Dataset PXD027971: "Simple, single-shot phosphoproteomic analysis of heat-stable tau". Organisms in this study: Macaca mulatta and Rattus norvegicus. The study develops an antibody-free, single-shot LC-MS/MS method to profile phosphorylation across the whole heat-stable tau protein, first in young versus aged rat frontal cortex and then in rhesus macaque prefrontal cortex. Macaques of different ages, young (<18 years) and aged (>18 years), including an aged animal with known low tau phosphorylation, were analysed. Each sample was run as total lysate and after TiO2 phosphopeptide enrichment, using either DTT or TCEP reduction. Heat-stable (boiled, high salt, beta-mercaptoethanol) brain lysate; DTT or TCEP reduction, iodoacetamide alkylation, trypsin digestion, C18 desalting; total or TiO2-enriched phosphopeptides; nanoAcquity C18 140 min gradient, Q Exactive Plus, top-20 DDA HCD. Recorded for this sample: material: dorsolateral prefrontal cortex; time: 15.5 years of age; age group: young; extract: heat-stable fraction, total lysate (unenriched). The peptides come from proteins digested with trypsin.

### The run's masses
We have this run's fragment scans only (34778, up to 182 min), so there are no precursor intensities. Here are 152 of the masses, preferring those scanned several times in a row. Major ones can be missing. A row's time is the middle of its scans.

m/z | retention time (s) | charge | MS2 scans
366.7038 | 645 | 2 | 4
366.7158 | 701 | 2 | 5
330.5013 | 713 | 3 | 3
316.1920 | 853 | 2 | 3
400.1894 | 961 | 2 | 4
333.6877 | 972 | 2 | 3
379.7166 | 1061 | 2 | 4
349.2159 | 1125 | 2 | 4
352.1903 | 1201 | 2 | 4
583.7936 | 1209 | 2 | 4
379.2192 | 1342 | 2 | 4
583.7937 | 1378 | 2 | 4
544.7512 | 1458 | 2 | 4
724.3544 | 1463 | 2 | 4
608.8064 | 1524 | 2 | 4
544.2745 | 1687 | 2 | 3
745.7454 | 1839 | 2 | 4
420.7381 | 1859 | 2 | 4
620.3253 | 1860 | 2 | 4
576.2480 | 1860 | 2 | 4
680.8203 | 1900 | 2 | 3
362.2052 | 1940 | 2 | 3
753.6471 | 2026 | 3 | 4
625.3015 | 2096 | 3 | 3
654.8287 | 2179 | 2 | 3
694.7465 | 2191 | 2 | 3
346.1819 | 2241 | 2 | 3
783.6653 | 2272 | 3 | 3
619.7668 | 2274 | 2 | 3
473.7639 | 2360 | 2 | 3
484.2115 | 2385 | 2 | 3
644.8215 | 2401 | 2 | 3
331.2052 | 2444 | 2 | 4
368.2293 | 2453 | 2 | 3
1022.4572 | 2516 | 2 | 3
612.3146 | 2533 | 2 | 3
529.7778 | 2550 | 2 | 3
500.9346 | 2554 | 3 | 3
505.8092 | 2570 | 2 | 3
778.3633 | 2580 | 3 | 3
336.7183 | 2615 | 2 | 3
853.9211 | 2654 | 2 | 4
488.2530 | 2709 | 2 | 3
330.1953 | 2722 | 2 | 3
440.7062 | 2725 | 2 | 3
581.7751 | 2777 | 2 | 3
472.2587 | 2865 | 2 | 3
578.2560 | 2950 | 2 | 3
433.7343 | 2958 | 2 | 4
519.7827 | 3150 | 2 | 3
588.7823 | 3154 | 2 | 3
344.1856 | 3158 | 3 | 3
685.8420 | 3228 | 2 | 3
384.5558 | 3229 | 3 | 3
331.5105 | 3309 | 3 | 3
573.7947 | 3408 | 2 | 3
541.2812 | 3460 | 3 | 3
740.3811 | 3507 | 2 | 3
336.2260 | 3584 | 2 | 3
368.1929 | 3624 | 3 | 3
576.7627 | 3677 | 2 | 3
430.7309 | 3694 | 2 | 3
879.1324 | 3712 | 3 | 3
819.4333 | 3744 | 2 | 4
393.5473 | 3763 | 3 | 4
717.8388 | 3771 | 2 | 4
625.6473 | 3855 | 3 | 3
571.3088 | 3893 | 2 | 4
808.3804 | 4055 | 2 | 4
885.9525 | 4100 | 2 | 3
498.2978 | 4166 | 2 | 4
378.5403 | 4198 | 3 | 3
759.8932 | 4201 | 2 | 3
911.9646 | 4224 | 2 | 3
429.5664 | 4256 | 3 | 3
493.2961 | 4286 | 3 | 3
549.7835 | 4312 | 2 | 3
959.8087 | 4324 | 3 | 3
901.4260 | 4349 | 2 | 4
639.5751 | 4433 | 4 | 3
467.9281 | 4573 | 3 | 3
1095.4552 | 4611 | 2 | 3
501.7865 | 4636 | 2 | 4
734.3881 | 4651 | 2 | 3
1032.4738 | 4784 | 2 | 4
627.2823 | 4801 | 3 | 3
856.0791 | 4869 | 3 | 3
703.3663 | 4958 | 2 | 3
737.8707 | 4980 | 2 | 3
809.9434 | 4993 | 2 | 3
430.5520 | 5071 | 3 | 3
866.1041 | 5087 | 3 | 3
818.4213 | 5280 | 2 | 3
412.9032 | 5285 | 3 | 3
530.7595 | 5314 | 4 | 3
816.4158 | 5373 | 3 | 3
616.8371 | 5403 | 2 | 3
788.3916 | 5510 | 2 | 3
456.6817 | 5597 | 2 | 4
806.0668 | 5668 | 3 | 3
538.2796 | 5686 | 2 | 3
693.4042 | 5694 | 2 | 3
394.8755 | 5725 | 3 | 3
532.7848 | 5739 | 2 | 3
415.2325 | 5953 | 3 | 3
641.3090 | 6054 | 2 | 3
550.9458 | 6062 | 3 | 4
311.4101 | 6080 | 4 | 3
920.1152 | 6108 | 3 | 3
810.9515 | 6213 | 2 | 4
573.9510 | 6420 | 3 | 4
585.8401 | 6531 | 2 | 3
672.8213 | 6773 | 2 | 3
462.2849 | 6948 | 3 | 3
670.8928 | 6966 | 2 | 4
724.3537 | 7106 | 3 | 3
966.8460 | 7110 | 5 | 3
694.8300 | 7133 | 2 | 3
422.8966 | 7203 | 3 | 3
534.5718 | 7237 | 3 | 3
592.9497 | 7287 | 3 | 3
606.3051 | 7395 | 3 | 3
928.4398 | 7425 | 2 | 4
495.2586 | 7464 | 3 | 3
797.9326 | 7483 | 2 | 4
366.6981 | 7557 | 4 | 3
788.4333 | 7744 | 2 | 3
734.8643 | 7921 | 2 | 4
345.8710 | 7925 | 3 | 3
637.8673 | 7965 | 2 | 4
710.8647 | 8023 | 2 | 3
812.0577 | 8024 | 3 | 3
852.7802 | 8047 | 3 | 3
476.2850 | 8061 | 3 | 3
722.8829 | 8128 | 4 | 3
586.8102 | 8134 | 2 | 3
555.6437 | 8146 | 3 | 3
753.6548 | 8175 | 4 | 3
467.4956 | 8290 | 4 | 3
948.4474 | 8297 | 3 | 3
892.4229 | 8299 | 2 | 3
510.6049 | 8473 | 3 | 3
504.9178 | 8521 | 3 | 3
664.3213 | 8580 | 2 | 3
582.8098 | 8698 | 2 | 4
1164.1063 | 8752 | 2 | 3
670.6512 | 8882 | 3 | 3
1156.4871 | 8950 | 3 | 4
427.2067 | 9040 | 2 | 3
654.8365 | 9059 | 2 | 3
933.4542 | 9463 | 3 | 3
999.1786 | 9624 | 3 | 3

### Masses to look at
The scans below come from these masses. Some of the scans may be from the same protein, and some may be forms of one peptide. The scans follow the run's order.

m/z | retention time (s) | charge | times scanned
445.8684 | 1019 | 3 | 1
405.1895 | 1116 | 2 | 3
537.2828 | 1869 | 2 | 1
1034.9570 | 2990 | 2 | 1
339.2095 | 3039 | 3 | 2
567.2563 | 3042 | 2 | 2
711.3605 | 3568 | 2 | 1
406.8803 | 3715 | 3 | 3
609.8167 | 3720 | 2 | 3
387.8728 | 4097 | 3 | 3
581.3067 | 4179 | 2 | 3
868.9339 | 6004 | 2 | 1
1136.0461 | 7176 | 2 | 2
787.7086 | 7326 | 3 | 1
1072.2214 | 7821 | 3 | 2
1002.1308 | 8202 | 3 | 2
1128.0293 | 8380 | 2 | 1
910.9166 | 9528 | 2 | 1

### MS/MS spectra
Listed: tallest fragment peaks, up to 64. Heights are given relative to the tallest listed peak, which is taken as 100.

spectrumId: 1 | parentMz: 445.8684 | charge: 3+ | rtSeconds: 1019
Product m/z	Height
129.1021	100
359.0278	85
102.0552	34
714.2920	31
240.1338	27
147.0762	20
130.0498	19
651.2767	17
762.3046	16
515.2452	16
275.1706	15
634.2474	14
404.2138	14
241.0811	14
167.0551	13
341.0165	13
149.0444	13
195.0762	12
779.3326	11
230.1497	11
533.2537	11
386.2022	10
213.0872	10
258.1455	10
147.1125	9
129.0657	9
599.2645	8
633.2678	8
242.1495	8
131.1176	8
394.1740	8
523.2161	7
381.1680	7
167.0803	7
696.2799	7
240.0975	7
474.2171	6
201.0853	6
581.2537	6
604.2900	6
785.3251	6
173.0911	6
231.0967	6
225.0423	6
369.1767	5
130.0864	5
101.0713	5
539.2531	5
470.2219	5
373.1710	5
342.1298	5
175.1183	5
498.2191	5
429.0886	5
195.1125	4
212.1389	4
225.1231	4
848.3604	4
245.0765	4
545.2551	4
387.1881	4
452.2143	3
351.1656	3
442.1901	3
Annotation: 147.08: y1+ +Q, 275.17: y2+ +K, 404.21: y3+ +E, 533.25: y4+ +E, 604.29: y5+ +A, 848.36: y7+ +ED, 539.25: y9++ +TK, 129.07: y1-H2O+, 130.05: y1-NH3+, 258.15: y2-NH3+, 386.20: y3-H2O+, 387.19: y3-NH3+, 515.25: y4-H2O+, 241.08: b2-H2O+, 342.13: b3-H2O+, 470.22: b4-H2O+, 599.26: b5-H2O+, 714.29: b6-H2O+, 785.33: b7-H2O+, 102.06: a1+, 231.10: a2+, 373.17: int. KED, 474.22: int. TKED, 101.07: imm. Q
ID: EETKEDAEEKQ (very strong, 99%)
Protein: Ran-specific GTPase-activating protein (RANBP1, A0A1D5RHC9)

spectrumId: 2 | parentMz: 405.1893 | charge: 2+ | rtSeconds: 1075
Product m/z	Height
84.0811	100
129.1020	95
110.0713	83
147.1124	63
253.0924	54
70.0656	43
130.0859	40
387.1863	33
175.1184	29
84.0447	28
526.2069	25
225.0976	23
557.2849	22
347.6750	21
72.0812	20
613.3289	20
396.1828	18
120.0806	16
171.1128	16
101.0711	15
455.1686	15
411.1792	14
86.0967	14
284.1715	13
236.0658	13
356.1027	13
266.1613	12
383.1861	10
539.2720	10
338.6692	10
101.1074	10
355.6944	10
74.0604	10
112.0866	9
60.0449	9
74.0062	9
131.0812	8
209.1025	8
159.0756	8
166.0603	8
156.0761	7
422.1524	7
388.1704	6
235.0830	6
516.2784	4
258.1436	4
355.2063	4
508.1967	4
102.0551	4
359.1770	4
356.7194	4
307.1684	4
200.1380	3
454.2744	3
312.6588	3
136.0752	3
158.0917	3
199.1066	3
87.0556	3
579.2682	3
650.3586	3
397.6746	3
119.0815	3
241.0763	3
Annotation: 147.11: y1+ +K, 284.17: y2+ +H, 355.21: y3+ +A, 454.27: y4+ +V, 557.28: y5+ +C, 347.68: y6++ +H, 253.09: b2+ +DH, 356.10: b3+ +C, 455.17: b4+ +V, 526.21: b5+ +A, 129.10: y1-H2O+, 130.09: y1-NH3+, 266.16: y2-H2O+, 235.08: b2-H2O+, 508.20: b5-H2O+, 225.10: a2+, 396.18: precursor-H2O++, 411.18: int. HCVA, 72.08: imm. V, 84.08: imm. K-NH3, 101.11: imm. K, 110.07: imm. H
ID: DHCVAHK (very strong, 99%)
Protein: Cytochrome b-c1 complex subunit 6 (EGK_00714, G7MGR1)

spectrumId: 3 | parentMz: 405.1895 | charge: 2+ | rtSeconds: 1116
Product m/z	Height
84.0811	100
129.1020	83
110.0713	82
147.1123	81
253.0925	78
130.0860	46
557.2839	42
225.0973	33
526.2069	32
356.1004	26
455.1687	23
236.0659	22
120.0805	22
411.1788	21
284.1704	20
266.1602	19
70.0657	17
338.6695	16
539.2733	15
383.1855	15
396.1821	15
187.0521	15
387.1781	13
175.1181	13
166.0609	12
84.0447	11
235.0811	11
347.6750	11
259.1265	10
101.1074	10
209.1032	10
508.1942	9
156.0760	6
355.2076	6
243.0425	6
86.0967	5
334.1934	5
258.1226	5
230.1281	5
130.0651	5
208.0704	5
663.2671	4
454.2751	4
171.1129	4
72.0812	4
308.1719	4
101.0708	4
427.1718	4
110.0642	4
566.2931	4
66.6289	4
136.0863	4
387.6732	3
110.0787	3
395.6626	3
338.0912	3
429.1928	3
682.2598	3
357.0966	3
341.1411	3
The same precursor as scan 2. The peaks in common include that scan's b4+, b5+, y1+, y2+, y3+, y4+, y5+ and y6++.
Annotation: 147.11: y1+ +K, 284.17: y2+ +H, 355.21: y3+ +A, 454.28: y4+ +V, 557.28: y5+ +C, 347.68: y6++ +H, 253.09: b2+ +DH, 356.10: b3+ +C, 455.17: b4+ +V, 526.21: b5+ +A, 663.27: b6+ +H, 129.10: y1-H2O+, 130.09: y1-NH3+, 266.16: y2-H2O+, 235.08: b2-H2O+, 338.09: b3-H2O+, 508.19: b5-H2O+, 225.10: a2+, 427.17: a4+, 396.18: precursor-H2O++, 171.11: int. VA, 209.10: int. AH, 308.17: int. VAH, 411.18: int. HCVA, 72.08: imm. V, 84.08: imm. K-NH3, 101.11: imm. K, 110.07: imm. H
ID: DHCVAHK (very strong, 99%)
Protein: Cytochrome b-c1 complex subunit 6 (EGK_00714, G7MGR1)

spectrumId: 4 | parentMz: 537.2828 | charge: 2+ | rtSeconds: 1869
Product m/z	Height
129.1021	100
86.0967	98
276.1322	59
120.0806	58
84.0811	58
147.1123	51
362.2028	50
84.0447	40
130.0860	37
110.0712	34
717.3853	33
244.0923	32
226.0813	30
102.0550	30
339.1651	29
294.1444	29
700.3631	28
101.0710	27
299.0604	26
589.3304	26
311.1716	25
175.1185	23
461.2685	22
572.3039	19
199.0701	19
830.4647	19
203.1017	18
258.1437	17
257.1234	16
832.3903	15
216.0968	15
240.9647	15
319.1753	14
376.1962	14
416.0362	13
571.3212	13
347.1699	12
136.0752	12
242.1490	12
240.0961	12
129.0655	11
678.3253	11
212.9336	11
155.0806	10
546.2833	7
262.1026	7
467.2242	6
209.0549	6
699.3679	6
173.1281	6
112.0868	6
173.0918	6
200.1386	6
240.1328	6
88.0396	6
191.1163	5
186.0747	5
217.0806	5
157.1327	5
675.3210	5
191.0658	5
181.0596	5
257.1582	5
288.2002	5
Annotation: 147.11: y1+ +K, 362.20: y3+ +SQ, 461.27: y4+ +V, 589.33: y5+ +Q, 717.39: y6+ +Q, 830.46: y7+ +I, 244.09: b2+ +EN, 129.10: y1-H2O+, 130.09: y1-NH3+, 257.16: y2-H2O+, 258.14: y2-NH3+, 571.32: y5-H2O+, 572.30: y5-NH3+, 699.37: y6-H2O+, 700.36: y6-NH3+, 226.08: b2-H2O+, 339.17: b3-H2O+, 467.22: b4-H2O+, 102.06: a1+, 216.10: a2+, 242.15: int. IQ, 257.12: int. QQ, 84.04: imm. E-H2O, 84.08: imm. K-NH3, 86.10: imm. L/I, 101.07: imm. Q
ID: ENIQQVSQK (very strong, 99%)
Protein: Oxidation resistance protein 1 (EGK_19198, A0A8J8Y6V7)

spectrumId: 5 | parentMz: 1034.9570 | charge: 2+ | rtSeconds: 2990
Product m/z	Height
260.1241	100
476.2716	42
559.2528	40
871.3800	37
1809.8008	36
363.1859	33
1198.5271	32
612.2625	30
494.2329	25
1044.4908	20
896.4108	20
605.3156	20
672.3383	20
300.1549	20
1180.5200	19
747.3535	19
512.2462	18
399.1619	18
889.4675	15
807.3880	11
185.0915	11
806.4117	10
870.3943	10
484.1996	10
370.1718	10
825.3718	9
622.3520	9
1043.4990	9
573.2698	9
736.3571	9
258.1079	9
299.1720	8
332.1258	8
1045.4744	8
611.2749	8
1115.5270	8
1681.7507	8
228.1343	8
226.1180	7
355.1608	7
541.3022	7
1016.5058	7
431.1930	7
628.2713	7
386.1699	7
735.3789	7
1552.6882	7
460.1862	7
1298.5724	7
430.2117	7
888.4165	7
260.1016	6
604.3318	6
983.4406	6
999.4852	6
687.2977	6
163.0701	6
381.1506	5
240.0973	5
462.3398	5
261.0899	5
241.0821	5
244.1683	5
Annotation: 163.07: y2+ +SG, 260.12: y3+ +P, 871.38: y8+, 399.16: b4+, 512.25: b5+ +L, 825.37: b8+ +PSE, 896.41: b9+ +A, 983.44: b10+ +S, 1198.53: b12+ +SQ, 1552.69: b15+ +PQQ[+0.9840], 1809.80: b17+ +EQ, 370.17: y4-H2O+, 381.15: b4-H2O+, 494.23: b5-H2O+, 1180.52: b12-H2O+, 355.16: int. PQQ[+0.9840], 612.26: int. PQQ[+0.9840]EQ
ID: SSHSLPSEASSQPQQ[+0.9840]EQPSG (weak, 55%) / SSHSLPSEASSQPQ[+0.9840]QEQPSG (weak, 40%)
Protein: Synaptojanin-1 (SYNJ1, A0A5F7ZPS5)

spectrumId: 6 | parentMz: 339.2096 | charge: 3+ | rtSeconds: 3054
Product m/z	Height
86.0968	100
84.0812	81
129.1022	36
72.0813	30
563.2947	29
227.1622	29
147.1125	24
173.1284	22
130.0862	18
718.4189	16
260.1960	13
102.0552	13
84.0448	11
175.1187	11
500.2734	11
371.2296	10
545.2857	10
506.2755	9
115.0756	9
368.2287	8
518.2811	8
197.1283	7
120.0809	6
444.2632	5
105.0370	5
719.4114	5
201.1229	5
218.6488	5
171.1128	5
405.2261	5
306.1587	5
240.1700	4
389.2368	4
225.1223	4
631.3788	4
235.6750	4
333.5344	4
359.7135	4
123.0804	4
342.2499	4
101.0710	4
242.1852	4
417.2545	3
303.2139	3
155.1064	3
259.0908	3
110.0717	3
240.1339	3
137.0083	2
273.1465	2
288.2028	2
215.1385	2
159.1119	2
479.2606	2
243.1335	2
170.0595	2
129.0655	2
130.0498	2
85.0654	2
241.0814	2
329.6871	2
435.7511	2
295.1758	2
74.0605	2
Annotation: no assignments
ID: no peptide assigned

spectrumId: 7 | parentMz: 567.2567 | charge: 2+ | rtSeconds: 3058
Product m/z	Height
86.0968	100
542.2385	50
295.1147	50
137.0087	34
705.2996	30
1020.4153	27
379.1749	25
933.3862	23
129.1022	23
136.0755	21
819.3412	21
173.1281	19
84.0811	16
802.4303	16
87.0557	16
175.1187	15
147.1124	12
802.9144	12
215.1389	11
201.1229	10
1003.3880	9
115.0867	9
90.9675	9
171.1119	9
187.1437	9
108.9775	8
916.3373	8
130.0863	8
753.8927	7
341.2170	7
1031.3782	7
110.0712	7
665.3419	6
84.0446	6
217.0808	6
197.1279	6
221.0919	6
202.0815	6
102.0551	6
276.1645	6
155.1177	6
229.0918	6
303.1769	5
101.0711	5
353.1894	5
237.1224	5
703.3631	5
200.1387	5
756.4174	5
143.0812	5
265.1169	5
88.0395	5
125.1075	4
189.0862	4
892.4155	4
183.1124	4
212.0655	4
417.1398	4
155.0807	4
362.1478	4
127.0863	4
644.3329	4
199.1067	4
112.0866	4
Annotation: no assignments
ID: not identified

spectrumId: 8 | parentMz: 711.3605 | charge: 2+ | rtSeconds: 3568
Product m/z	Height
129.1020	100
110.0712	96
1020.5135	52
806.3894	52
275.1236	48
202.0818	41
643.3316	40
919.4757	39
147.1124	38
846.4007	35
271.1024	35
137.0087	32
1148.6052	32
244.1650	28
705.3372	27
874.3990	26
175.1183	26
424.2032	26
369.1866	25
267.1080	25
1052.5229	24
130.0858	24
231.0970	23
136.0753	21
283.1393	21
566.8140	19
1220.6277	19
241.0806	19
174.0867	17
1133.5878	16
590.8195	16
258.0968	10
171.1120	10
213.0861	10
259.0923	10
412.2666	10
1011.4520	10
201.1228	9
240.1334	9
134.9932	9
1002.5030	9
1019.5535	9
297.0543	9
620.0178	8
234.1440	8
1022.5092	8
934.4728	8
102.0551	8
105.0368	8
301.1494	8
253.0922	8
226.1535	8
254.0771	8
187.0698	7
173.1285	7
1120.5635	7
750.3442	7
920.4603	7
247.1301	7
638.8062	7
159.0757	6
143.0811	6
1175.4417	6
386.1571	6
Annotation: 147.11: y1+ +K, 244.17: y2+ +P, 705.34: y7+, 806.39: y8+ +T, 919.48: y9+ +L, 1020.51: y10+ +T, 1133.59: y11+ +L, 1220.63: y12+ +S, 202.08: b2+ +NS, 129.10: y1-H2O+, 130.09: y1-NH3+, 226.15: y2-H2O+, 1002.50: y10-H2O+, 271.10: b3-H2O+, 174.09: a2+, 102.06: imm. E
ID: NSSLTLTGETSSPK (very strong, 99%)
Protein: Intraflagellar transport 43 (IFT43, F7HDJ2)
Another precursor seems to contribute: HHEEEIVHHKK (2+, m/z 711.87): 275.12: b2+, 412.27: y3+, 874.40: b7+, 1019.55: y8+, 1148.61: y9+

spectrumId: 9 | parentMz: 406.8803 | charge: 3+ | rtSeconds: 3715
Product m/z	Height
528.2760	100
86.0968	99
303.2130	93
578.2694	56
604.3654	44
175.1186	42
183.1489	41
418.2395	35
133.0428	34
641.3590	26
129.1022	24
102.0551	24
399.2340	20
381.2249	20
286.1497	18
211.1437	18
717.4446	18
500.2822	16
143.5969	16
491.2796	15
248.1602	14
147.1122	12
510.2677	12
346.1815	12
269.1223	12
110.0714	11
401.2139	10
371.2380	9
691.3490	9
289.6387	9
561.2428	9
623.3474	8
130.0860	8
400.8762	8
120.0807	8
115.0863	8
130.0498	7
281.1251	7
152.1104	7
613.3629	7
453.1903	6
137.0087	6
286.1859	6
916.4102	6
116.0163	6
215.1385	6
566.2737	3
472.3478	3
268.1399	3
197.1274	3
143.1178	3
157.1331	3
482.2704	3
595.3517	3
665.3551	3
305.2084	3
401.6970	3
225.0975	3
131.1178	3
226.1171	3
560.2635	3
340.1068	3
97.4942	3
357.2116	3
Annotation: 175.12: y1+ +R, 303.21: y2+ +K, 152.11: y2++, 418.24: y3+ +D, 578.27: y4+ +C[+57.0215], 289.64: y4++, 691.35: y5+ +L, 346.18: y5++, 286.15: b2+ +ER, 399.23: b3+ +L, 528.28: b4+ +E, 641.36: b5+ +L, 916.41: b7+ +C[+57.0215]D, 286.19: y2-NH3+, 143.60: y2-NH3++, 401.21: y3-NH3+, 560.26: y4-H2O+, 561.24: y4-NH3+, 281.13: y4-NH3++, 401.70: y6-H2O++, 268.14: b2-H2O+, 269.12: b2-NH3+, 381.22: b3-H2O+, 510.27: b4-H2O+, 623.35: b5-H2O+, 102.06: a1+, 371.24: a3+, 500.28: a4+, 613.36: a5+, 400.88: precursor-H2O+++, 86.10: imm. L/I, 133.04: imm. C(cam)
ID: ERLELC[+57.0215]DKR (very strong, 99%)
Protein: Cytochrome b-c1 complex subunit 6 (EGK_00714, G7MGR1)

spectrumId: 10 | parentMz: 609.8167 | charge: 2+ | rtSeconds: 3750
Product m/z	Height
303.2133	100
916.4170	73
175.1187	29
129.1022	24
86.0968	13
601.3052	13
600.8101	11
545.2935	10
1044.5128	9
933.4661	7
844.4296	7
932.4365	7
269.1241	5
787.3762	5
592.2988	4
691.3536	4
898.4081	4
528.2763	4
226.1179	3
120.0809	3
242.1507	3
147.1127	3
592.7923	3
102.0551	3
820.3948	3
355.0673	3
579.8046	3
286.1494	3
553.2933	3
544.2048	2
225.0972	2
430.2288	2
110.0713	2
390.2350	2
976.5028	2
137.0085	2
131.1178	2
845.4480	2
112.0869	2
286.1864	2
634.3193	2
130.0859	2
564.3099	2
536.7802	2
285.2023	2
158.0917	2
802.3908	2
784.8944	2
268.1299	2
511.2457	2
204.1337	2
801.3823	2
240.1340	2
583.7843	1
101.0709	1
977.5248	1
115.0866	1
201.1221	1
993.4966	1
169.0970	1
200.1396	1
The same neutral mass as scan 9, in a different charge state. Recurring here: scan 9's b2+, b4+, b7+, y1+, y2+ and y5+.
Annotation: 175.12: y1+ +R, 303.21: y2+ +K, 691.35: y5+ +LC[+57.0215]D, 820.39: y6+ +E, 545.29: y8++ +RL, 286.15: b2+ +ER, 528.28: b4+ +LE, 801.38: b6+ +LC[+57.0215], 916.42: b7+ +D, 1044.51: b8+ +K, 158.09: y1-NH3+, 285.20: y2-H2O+, 286.19: y2-NH3+, 802.39: y6-H2O+, 536.78: y8-NH3++, 269.12: b2-NH3+, 511.25: b4-NH3+, 898.41: b7-H2O+, 102.06: a1+, 600.81: precursor-H2O++, 601.31: precursor-NH3++, 86.10: imm. L/I, 112.09: imm. R-NH3
ID: ERLELC[+57.0215]DKR (very strong, 99%)
Protein: Cytochrome b-c1 complex subunit 6 (EGK_00714, G7MGR1)

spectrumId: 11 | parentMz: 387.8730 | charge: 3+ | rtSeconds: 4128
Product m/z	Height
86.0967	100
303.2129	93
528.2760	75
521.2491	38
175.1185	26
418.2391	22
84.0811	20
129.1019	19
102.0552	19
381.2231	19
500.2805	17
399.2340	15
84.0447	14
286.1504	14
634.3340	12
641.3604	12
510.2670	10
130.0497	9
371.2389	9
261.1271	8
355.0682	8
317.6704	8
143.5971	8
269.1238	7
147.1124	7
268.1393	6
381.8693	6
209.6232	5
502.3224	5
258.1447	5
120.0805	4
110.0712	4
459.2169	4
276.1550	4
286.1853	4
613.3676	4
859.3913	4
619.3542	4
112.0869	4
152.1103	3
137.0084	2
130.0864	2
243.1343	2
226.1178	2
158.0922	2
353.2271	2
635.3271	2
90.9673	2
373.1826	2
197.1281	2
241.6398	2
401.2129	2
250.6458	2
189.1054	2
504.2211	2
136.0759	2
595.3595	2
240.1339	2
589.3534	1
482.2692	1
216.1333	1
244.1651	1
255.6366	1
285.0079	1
Compared with scan 10, the neutral mass is about 57.02 Da lighter. Recurring here: that scan's b2+, b4+, y1+ and y2+. Moved by the same mass: that scan's b7+ to 859.39, y5+ to 634.33.
Annotation: 175.12: y1+ +R, 303.21: y2+ +K, 152.11: y2++, 418.24: y3+ +D, 209.62: y3++, 521.25: y4+ +C, 261.13: y4++, 634.33: y5+ +L, 317.67: y5++, 286.15: b2+ +ER, 399.23: b3+ +L, 528.28: b4+ +E, 641.36: b5+ +L, 859.39: b7+ +CD, 158.09: y1-NH3+, 286.19: y2-NH3+, 143.60: y2-NH3++, 401.21: y3-NH3+, 504.22: y4-NH3+, 373.18: y6-H2O++, 268.14: b2-H2O+, 269.12: b2-NH3+, 381.22: b3-H2O+, 510.27: b4-H2O+, 255.64: b4-H2O++, 102.06: a1+, 371.24: a3+, 500.28: a4+, 613.37: a5+, 381.87: precursor-H2O+++, 243.13: int. LE, 84.04: imm. E-H2O, 84.08: imm. K-NH3, 86.10: imm. L/I, 112.09: imm. R-NH3
ID: ERLELCDKR (very strong, 99%)
Protein: Cytochrome b-c1 complex subunit 6 (EGK_00714, G7MGR1)

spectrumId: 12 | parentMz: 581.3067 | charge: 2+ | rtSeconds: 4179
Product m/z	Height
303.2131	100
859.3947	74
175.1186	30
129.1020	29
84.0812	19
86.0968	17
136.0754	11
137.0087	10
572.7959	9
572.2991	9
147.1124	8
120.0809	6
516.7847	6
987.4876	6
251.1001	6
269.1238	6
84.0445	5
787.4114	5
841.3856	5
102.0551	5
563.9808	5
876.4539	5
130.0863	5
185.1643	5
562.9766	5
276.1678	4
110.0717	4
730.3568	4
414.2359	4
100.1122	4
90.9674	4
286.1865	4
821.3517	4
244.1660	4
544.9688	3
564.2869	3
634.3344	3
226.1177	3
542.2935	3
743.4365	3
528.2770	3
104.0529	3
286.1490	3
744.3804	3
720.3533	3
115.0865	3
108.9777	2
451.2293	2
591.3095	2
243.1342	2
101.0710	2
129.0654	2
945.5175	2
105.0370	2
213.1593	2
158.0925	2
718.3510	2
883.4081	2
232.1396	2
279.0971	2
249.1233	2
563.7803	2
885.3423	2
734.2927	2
Same neutral mass as scan 11, at another charge. Recurring here: scan 11's b2+, b4+, b7+, y1+, y2+ and y5+.
Annotation: 175.12: y1+ +R, 303.21: y2+ +K, 634.33: y5+ +LCD, 876.45: y7+ +LE, 516.78: y8++ +R, 286.15: b2+ +ER, 528.28: b4+ +LE, 744.38: b6+ +LC, 859.39: b7+ +D, 987.49: b8+ +K, 158.09: y1-NH3+, 286.19: y2-NH3+, 269.12: b2-NH3+, 841.39: b7-H2O+, 102.06: a1+, 572.30: precursor-H2O++, 572.80: precursor-NH3++, 243.13: int. LE, 84.04: imm. E-H2O, 84.08: imm. K-NH3, 86.10: imm. L/I
ID: ERLELCDKR (very strong, 99%)
Protein: Cytochrome b-c1 complex subunit 6 (EGK_00714, G7MGR1)

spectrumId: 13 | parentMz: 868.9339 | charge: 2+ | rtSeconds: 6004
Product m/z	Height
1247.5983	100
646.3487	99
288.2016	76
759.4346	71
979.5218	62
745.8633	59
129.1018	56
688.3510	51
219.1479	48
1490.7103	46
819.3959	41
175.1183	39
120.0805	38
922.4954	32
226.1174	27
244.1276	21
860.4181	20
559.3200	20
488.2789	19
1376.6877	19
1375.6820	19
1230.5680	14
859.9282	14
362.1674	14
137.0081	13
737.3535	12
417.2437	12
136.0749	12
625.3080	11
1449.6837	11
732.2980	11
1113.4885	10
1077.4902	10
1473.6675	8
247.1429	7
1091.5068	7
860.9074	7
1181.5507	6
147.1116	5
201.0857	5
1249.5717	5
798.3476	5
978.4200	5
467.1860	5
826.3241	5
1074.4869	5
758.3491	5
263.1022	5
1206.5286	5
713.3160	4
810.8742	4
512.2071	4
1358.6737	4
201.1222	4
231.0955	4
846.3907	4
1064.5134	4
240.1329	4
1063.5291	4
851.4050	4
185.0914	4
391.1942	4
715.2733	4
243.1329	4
Annotation: 175.12: y1+ +R, 288.20: y2+ +I, 759.43: y6+, 1376.69: y12+, 978.42: b9+, 1091.51: b10+ +I, 1206.53: b11+ +D, 1449.68: b13+ +SR, 1358.67: y12-H2O+, 1074.49: b10-NH3+, 859.93: precursor-H2O++, 860.42: precursor-NH3++
ID: KMTGSNTEEIDSRIR (strong, 90%)
Protein: Oxidation resistance protein 1 (EGK_19198, A0A8J8Y6V7)

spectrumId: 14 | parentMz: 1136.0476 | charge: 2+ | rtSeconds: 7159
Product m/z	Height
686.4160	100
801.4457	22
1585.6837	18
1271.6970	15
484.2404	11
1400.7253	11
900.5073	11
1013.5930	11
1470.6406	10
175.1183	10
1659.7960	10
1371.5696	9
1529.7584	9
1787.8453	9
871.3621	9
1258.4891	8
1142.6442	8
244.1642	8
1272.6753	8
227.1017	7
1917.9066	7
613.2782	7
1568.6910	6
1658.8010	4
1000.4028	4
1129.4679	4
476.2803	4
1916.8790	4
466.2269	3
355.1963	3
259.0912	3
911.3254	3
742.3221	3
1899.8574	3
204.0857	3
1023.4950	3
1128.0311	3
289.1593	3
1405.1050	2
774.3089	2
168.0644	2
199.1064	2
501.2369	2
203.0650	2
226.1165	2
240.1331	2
Annotation: 175.12: y1+ +R, 476.28: y4+ +TTV, 686.42: y6+ +PL, 801.45: y7+ +D, 900.51: y8+ +V, 1013.59: y9+ +L, 1142.64: y10+ +E, 1400.73: y12+ +EE, 1529.76: y13+ +E, 1658.80: y14+ +E, 1787.85: y15+ +E, 1916.88: y16+ +E, 227.10: b2+ +PE, 355.20: b3+ +K, 484.24: b4+ +E, 613.28: b5+ +E, 742.32: b6+ +E, 871.36: b7+ +E, 1000.40: b8+ +E, 1258.49: b10+ +EE, 1371.57: b11+ +L, 1470.64: b12+ +V, 1585.68: b13+ +D, 1899.86: y16-NH3+, 466.23: b4-H2O+, 199.11: a2+, 259.09: int. EE
ID: PEKEEEEEEELVDPLTTVR (very strong, 99%)
Protein: Cytochrome b-c1 complex subunit 6 (EGK_00714, G7MGR1)

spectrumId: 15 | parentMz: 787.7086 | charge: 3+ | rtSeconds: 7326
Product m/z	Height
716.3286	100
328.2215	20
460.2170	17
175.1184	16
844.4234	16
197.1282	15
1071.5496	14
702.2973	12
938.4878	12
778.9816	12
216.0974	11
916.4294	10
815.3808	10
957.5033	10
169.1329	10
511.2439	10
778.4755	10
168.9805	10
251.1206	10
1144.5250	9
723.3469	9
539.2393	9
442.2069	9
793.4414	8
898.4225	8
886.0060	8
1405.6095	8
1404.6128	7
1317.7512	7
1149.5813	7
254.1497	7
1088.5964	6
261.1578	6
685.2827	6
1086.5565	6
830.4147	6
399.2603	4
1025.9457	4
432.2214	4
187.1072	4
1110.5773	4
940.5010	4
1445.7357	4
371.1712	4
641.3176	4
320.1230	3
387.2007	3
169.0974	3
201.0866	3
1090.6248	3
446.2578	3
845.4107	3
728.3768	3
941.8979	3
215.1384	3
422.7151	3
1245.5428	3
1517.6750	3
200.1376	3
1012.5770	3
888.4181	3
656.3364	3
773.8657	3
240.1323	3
Annotation: 175.12: y1+ +R, 716.33: y7+, 844.42: y8+ +K, 422.72: y8++, 957.50: y9+ +L, 1086.56: y10+ +E, 723.35: y13++ +PMM, 773.87: y14++ +T, 830.41: y15++ +I, 539.24: b5+, 702.30: b6+ +Y, 815.38: b7+ +I, 916.43: b8+ +T, 1144.53: b10+ +PM, 1404.61: b12+ +ME, 1517.68: b13+ +L, 685.28: b6-NH3+, 898.42: b8-H2O+, 511.24: a5+, 197.13: int. IT-H2O, 215.14: int. IT, 216.10: int. AGS, 1405.61: b12+ isotope
ID: ICANHYITPMMELKPNAGSDR (very strong, 99%)
Protein: Ran-specific GTPase-activating protein (RANBP1, A0A1D5RHC9)

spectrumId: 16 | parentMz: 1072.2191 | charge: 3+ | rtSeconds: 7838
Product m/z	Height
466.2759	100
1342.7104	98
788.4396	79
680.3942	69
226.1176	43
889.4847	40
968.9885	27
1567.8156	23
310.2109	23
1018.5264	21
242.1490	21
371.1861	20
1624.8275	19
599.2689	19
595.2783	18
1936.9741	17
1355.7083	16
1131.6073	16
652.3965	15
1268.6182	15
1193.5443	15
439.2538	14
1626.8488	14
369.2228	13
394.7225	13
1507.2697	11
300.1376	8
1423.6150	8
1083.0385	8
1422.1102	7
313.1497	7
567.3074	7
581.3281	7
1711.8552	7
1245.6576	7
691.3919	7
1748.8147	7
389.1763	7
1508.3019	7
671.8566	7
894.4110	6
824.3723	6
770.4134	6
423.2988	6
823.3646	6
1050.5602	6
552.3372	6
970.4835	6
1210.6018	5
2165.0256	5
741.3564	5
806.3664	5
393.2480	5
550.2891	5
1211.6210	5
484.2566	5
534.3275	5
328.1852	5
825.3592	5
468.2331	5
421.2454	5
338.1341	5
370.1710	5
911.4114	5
Annotation: 369.22: y3+ +PPR, 466.28: y4+ +P, 691.39: y6+ +PQ, 788.44: y7+ +P, 394.72: y7++, 889.48: y8+ +T, 1018.53: y9+ +E, 1131.61: y10+ +L, 1245.66: y11+ +N, 1342.71: y12+ +P, 671.86: y12++, 1567.82: y14+ +PQ, 1624.83: y15+ +G, 1711.86: y16+ +S, 1936.97: y18+ +PQ, 968.99: y18++, 1083.04: y20++ +PM, 242.15: b2+ +LQ, 371.19: b3+ +E, 581.33: b5+ +PL, 680.39: b6+ +V, 1050.56: b10+, 1210.60: y23-H2O++, 652.40: a6+, 226.12: int. PQ, 300.14: int. PMA, 310.21: int. PLV, 313.15: int. PQS, 370.17: int. PQSG, 439.25: int. EPLV, 595.28: int. PQSGPQ, 599.27: int. PMAAPM
ID: LQEPLVPMAAPMPQSGPQPNLETPPQPPPR (very strong, 99%)
Protein: Synaptojanin-1 (SYNJ1, A0A5F7ZPS5)

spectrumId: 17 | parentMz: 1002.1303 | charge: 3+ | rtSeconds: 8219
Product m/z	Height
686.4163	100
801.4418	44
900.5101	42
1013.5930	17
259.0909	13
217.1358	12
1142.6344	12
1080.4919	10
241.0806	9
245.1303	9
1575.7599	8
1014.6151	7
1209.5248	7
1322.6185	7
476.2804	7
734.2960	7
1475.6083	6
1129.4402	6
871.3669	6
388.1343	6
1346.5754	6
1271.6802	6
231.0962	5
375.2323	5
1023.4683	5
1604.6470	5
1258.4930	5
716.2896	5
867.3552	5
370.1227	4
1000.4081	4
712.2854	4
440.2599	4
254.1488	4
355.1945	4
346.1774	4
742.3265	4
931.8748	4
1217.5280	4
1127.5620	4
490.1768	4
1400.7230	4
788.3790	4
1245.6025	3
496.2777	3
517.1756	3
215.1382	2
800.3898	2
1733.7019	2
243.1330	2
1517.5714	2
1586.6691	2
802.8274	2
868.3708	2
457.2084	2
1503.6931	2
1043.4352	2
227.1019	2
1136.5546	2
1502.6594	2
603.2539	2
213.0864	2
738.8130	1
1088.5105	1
Against scan 14, the neutral mass is about 733.29 Da heavier. Shared peaks include scan 14's y4+, y6+, y7+, y8+, y9+, y10+ and y12+. Shifted by that mass: scan 14's b4+ to 1217.53 (b11+ here), b5+ to 1346.58 (b12+ here), b6+ to 1475.61 (b13+ here), b7+ to 1604.65 (b14+ here), b8+ to 1733.70 (b15+ here).
Annotation: 375.23: y3+ +TVR, 476.28: y4+ +T, 686.42: y6+ +PL, 801.44: y7+ +D, 900.51: y8+ +V, 1013.59: y9+ +L, 1142.63: y10+ +E, 1271.68: y11+ +E, 1400.72: y12+ +E, 245.13: b2+ +ML, 346.18: b3+ +T, 734.30: b7+, 1217.53: b11+, 1346.58: b12+ +E, 1475.61: b13+ +E, 1604.65: b14+ +E, 802.83: b14++, 1733.70: b15+ +E, 867.36: b15++, 931.87: b16++ +E, 457.21: b4-H2O+, 716.29: b7-H2O+, 1586.67: b14-H2O+, 217.14: a2+, 213.09: int. DP, 215.14: int. LT, 227.10: int. PE, 231.10: int. TE, 241.08: int. EE-H2O, 243.13: int. EL, 259.09: int. EE, 355.19: int. PEK, 370.12: int. EEE-H2O, 388.13: int. EEE, 517.18: int. EEEE
ID: MLTESGDPEKEEEEEEELVDPLTTVR (very strong, 99%)
Protein: Cytochrome b-c1 complex subunit 6 (EGK_00714, G7MGR1)

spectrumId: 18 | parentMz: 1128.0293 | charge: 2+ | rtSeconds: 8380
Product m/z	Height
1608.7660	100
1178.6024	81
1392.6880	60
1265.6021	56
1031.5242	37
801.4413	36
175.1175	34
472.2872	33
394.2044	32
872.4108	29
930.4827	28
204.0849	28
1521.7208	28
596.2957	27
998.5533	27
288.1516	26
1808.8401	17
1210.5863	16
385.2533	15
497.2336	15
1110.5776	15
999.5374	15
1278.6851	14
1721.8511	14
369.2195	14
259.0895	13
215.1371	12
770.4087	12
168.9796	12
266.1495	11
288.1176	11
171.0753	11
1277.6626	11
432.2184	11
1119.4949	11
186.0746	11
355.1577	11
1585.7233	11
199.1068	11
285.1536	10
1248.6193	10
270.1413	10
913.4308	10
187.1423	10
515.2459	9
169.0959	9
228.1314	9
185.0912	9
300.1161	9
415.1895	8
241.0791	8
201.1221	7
Annotation: 175.12: y1+ +R, 385.25: y3+ +PI, 472.29: y4+ +S, 801.44: y7+ +SEL, 930.48: y8+ +E, 1031.52: y9+ +T, 1178.60: y10+ +F, 1277.66: y11+ +V, 1392.69: y12+ +D, 1521.72: y13+ +E, 1608.77: y14+ +S, 1721.85: y15+ +L, 171.08: b2-H2O+, 300.12: b3-H2O+, 185.09: int. SP, 201.12: int. SL, 241.08: int. EE-H2O, 259.09: int. EE, 270.14: int. SLS-H2O, 288.15: int. SLS
ID: STEESLSEDVFTESELSPIR (very strong, 99%)
Protein: Oxidation resistance protein 1 (EGK_19198, A0A8J8Y6V7)

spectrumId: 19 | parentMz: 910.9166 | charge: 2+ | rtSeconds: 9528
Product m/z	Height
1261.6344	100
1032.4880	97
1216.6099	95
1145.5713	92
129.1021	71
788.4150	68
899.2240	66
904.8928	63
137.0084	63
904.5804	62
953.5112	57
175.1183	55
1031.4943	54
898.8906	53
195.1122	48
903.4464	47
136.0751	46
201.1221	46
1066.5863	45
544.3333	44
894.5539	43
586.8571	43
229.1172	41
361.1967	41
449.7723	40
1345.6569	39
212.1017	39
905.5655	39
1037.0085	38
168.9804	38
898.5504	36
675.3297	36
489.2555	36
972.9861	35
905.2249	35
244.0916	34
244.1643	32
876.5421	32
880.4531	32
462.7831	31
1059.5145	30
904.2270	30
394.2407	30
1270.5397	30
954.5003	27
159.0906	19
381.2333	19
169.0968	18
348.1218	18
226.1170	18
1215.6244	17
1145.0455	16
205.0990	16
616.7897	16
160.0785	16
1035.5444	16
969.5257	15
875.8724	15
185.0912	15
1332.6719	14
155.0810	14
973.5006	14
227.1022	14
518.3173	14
Annotation: 175.12: y1+ +R, 361.20: y2+ +W, 489.26: y3+ +Q, 675.33: y4+ +W, 788.42: y5+ +L, 903.45: y6+ +D, 1032.49: y7+ +E, 1145.57: y8+ +I, 1216.61: y9+ +A, 1345.66: y10+ +E, 348.12: b3+ +MTD, 205.10: a2+, 159.09: imm. W
ID: MTDQEAIEDLWQWR (very strong, 99%)
Protein: Nucleophosmin (Npm1, D3ZXI2, Rattus norvegicus)

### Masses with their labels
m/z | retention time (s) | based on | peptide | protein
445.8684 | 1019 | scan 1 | EETKEDAEEKQ | RANBP1
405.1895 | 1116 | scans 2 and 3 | DHCVAHK | Cytochrome b-c1 complex subunit 6 (G7MGR1)
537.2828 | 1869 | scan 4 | ENIQQVSQK | Oxidation resistance protein 1 (A0A8J8Y6V7)
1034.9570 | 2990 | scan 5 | SSHSLPSEASSQPQQ[+0.9840]EQPSG (site uncertain) | SYNJ1
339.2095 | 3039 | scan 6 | unassigned | -
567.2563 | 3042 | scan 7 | unassigned | -
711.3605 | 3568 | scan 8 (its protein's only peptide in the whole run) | NSSLTLTGETSSPK | IFT43 (rests on one peptide)
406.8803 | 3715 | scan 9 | ERLELC[+57.0215]DKR | Cytochrome b-c1 complex subunit 6 (G7MGR1)
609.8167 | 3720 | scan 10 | ERLELC[+57.0215]DKR | Cytochrome b-c1 complex subunit 6 (G7MGR1)
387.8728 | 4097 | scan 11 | ERLELCDKR | Cytochrome b-c1 complex subunit 6 (G7MGR1)
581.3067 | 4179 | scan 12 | ERLELCDKR | Cytochrome b-c1 complex subunit 6 (G7MGR1)
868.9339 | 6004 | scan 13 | KMTGSNTEEIDSRIR | Oxidation resistance protein 1 (A0A8J8Y6V7)
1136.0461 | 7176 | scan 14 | PEKEEEEEEELVDPLTTVR | Cytochrome b-c1 complex subunit 6 (G7MGR1)
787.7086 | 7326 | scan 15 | ICANHYITPMMELKPNAGSDR | RANBP1
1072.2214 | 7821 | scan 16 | LQEPLVPMAAPMPQSGPQPNLETPPQPPPR | SYNJ1
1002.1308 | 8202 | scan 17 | MLTESGDPEKEEEEEEELVDPLTTVR | Cytochrome b-c1 complex subunit 6 (G7MGR1)
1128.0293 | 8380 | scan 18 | STEESLSEDVFTESELSPIR | Oxidation resistance protein 1 (A0A8J8Y6V7)
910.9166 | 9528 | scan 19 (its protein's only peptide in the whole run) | MTDQEAIEDLWQWR | Npm1 (rests on one peptide)

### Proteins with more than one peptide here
- Scans 1 and 15: 2 peptides of Ran-specific GTPase-activating protein (RANBP1, A0A1D5RHC9). These scans cover residues 175-195 and 268-278 of its 278 residues.
- Scans 2, 3, 9, 10, 11, 12, 14 and 17: 4 peptides of Cytochrome b-c1 complex subunit 6 (EGK_00714, G7MGR1). These scans cover residues 9-34, 48-56 and 79-85 of its 91 residues.
- Scans 4, 13 and 18: 3 peptides of Oxidation resistance protein 1 (EGK_19198, A0A8J8Y6V7). These scans cover residues 302-316, 329-348 and 519-527 of its 846 residues.
- Scans 5 and 16: 2 peptides of Synaptojanin-1 (SYNJ1, A0A5F7ZPS5). These scans cover residues 1260-1289 and 1292-1311 of its 1311 residues.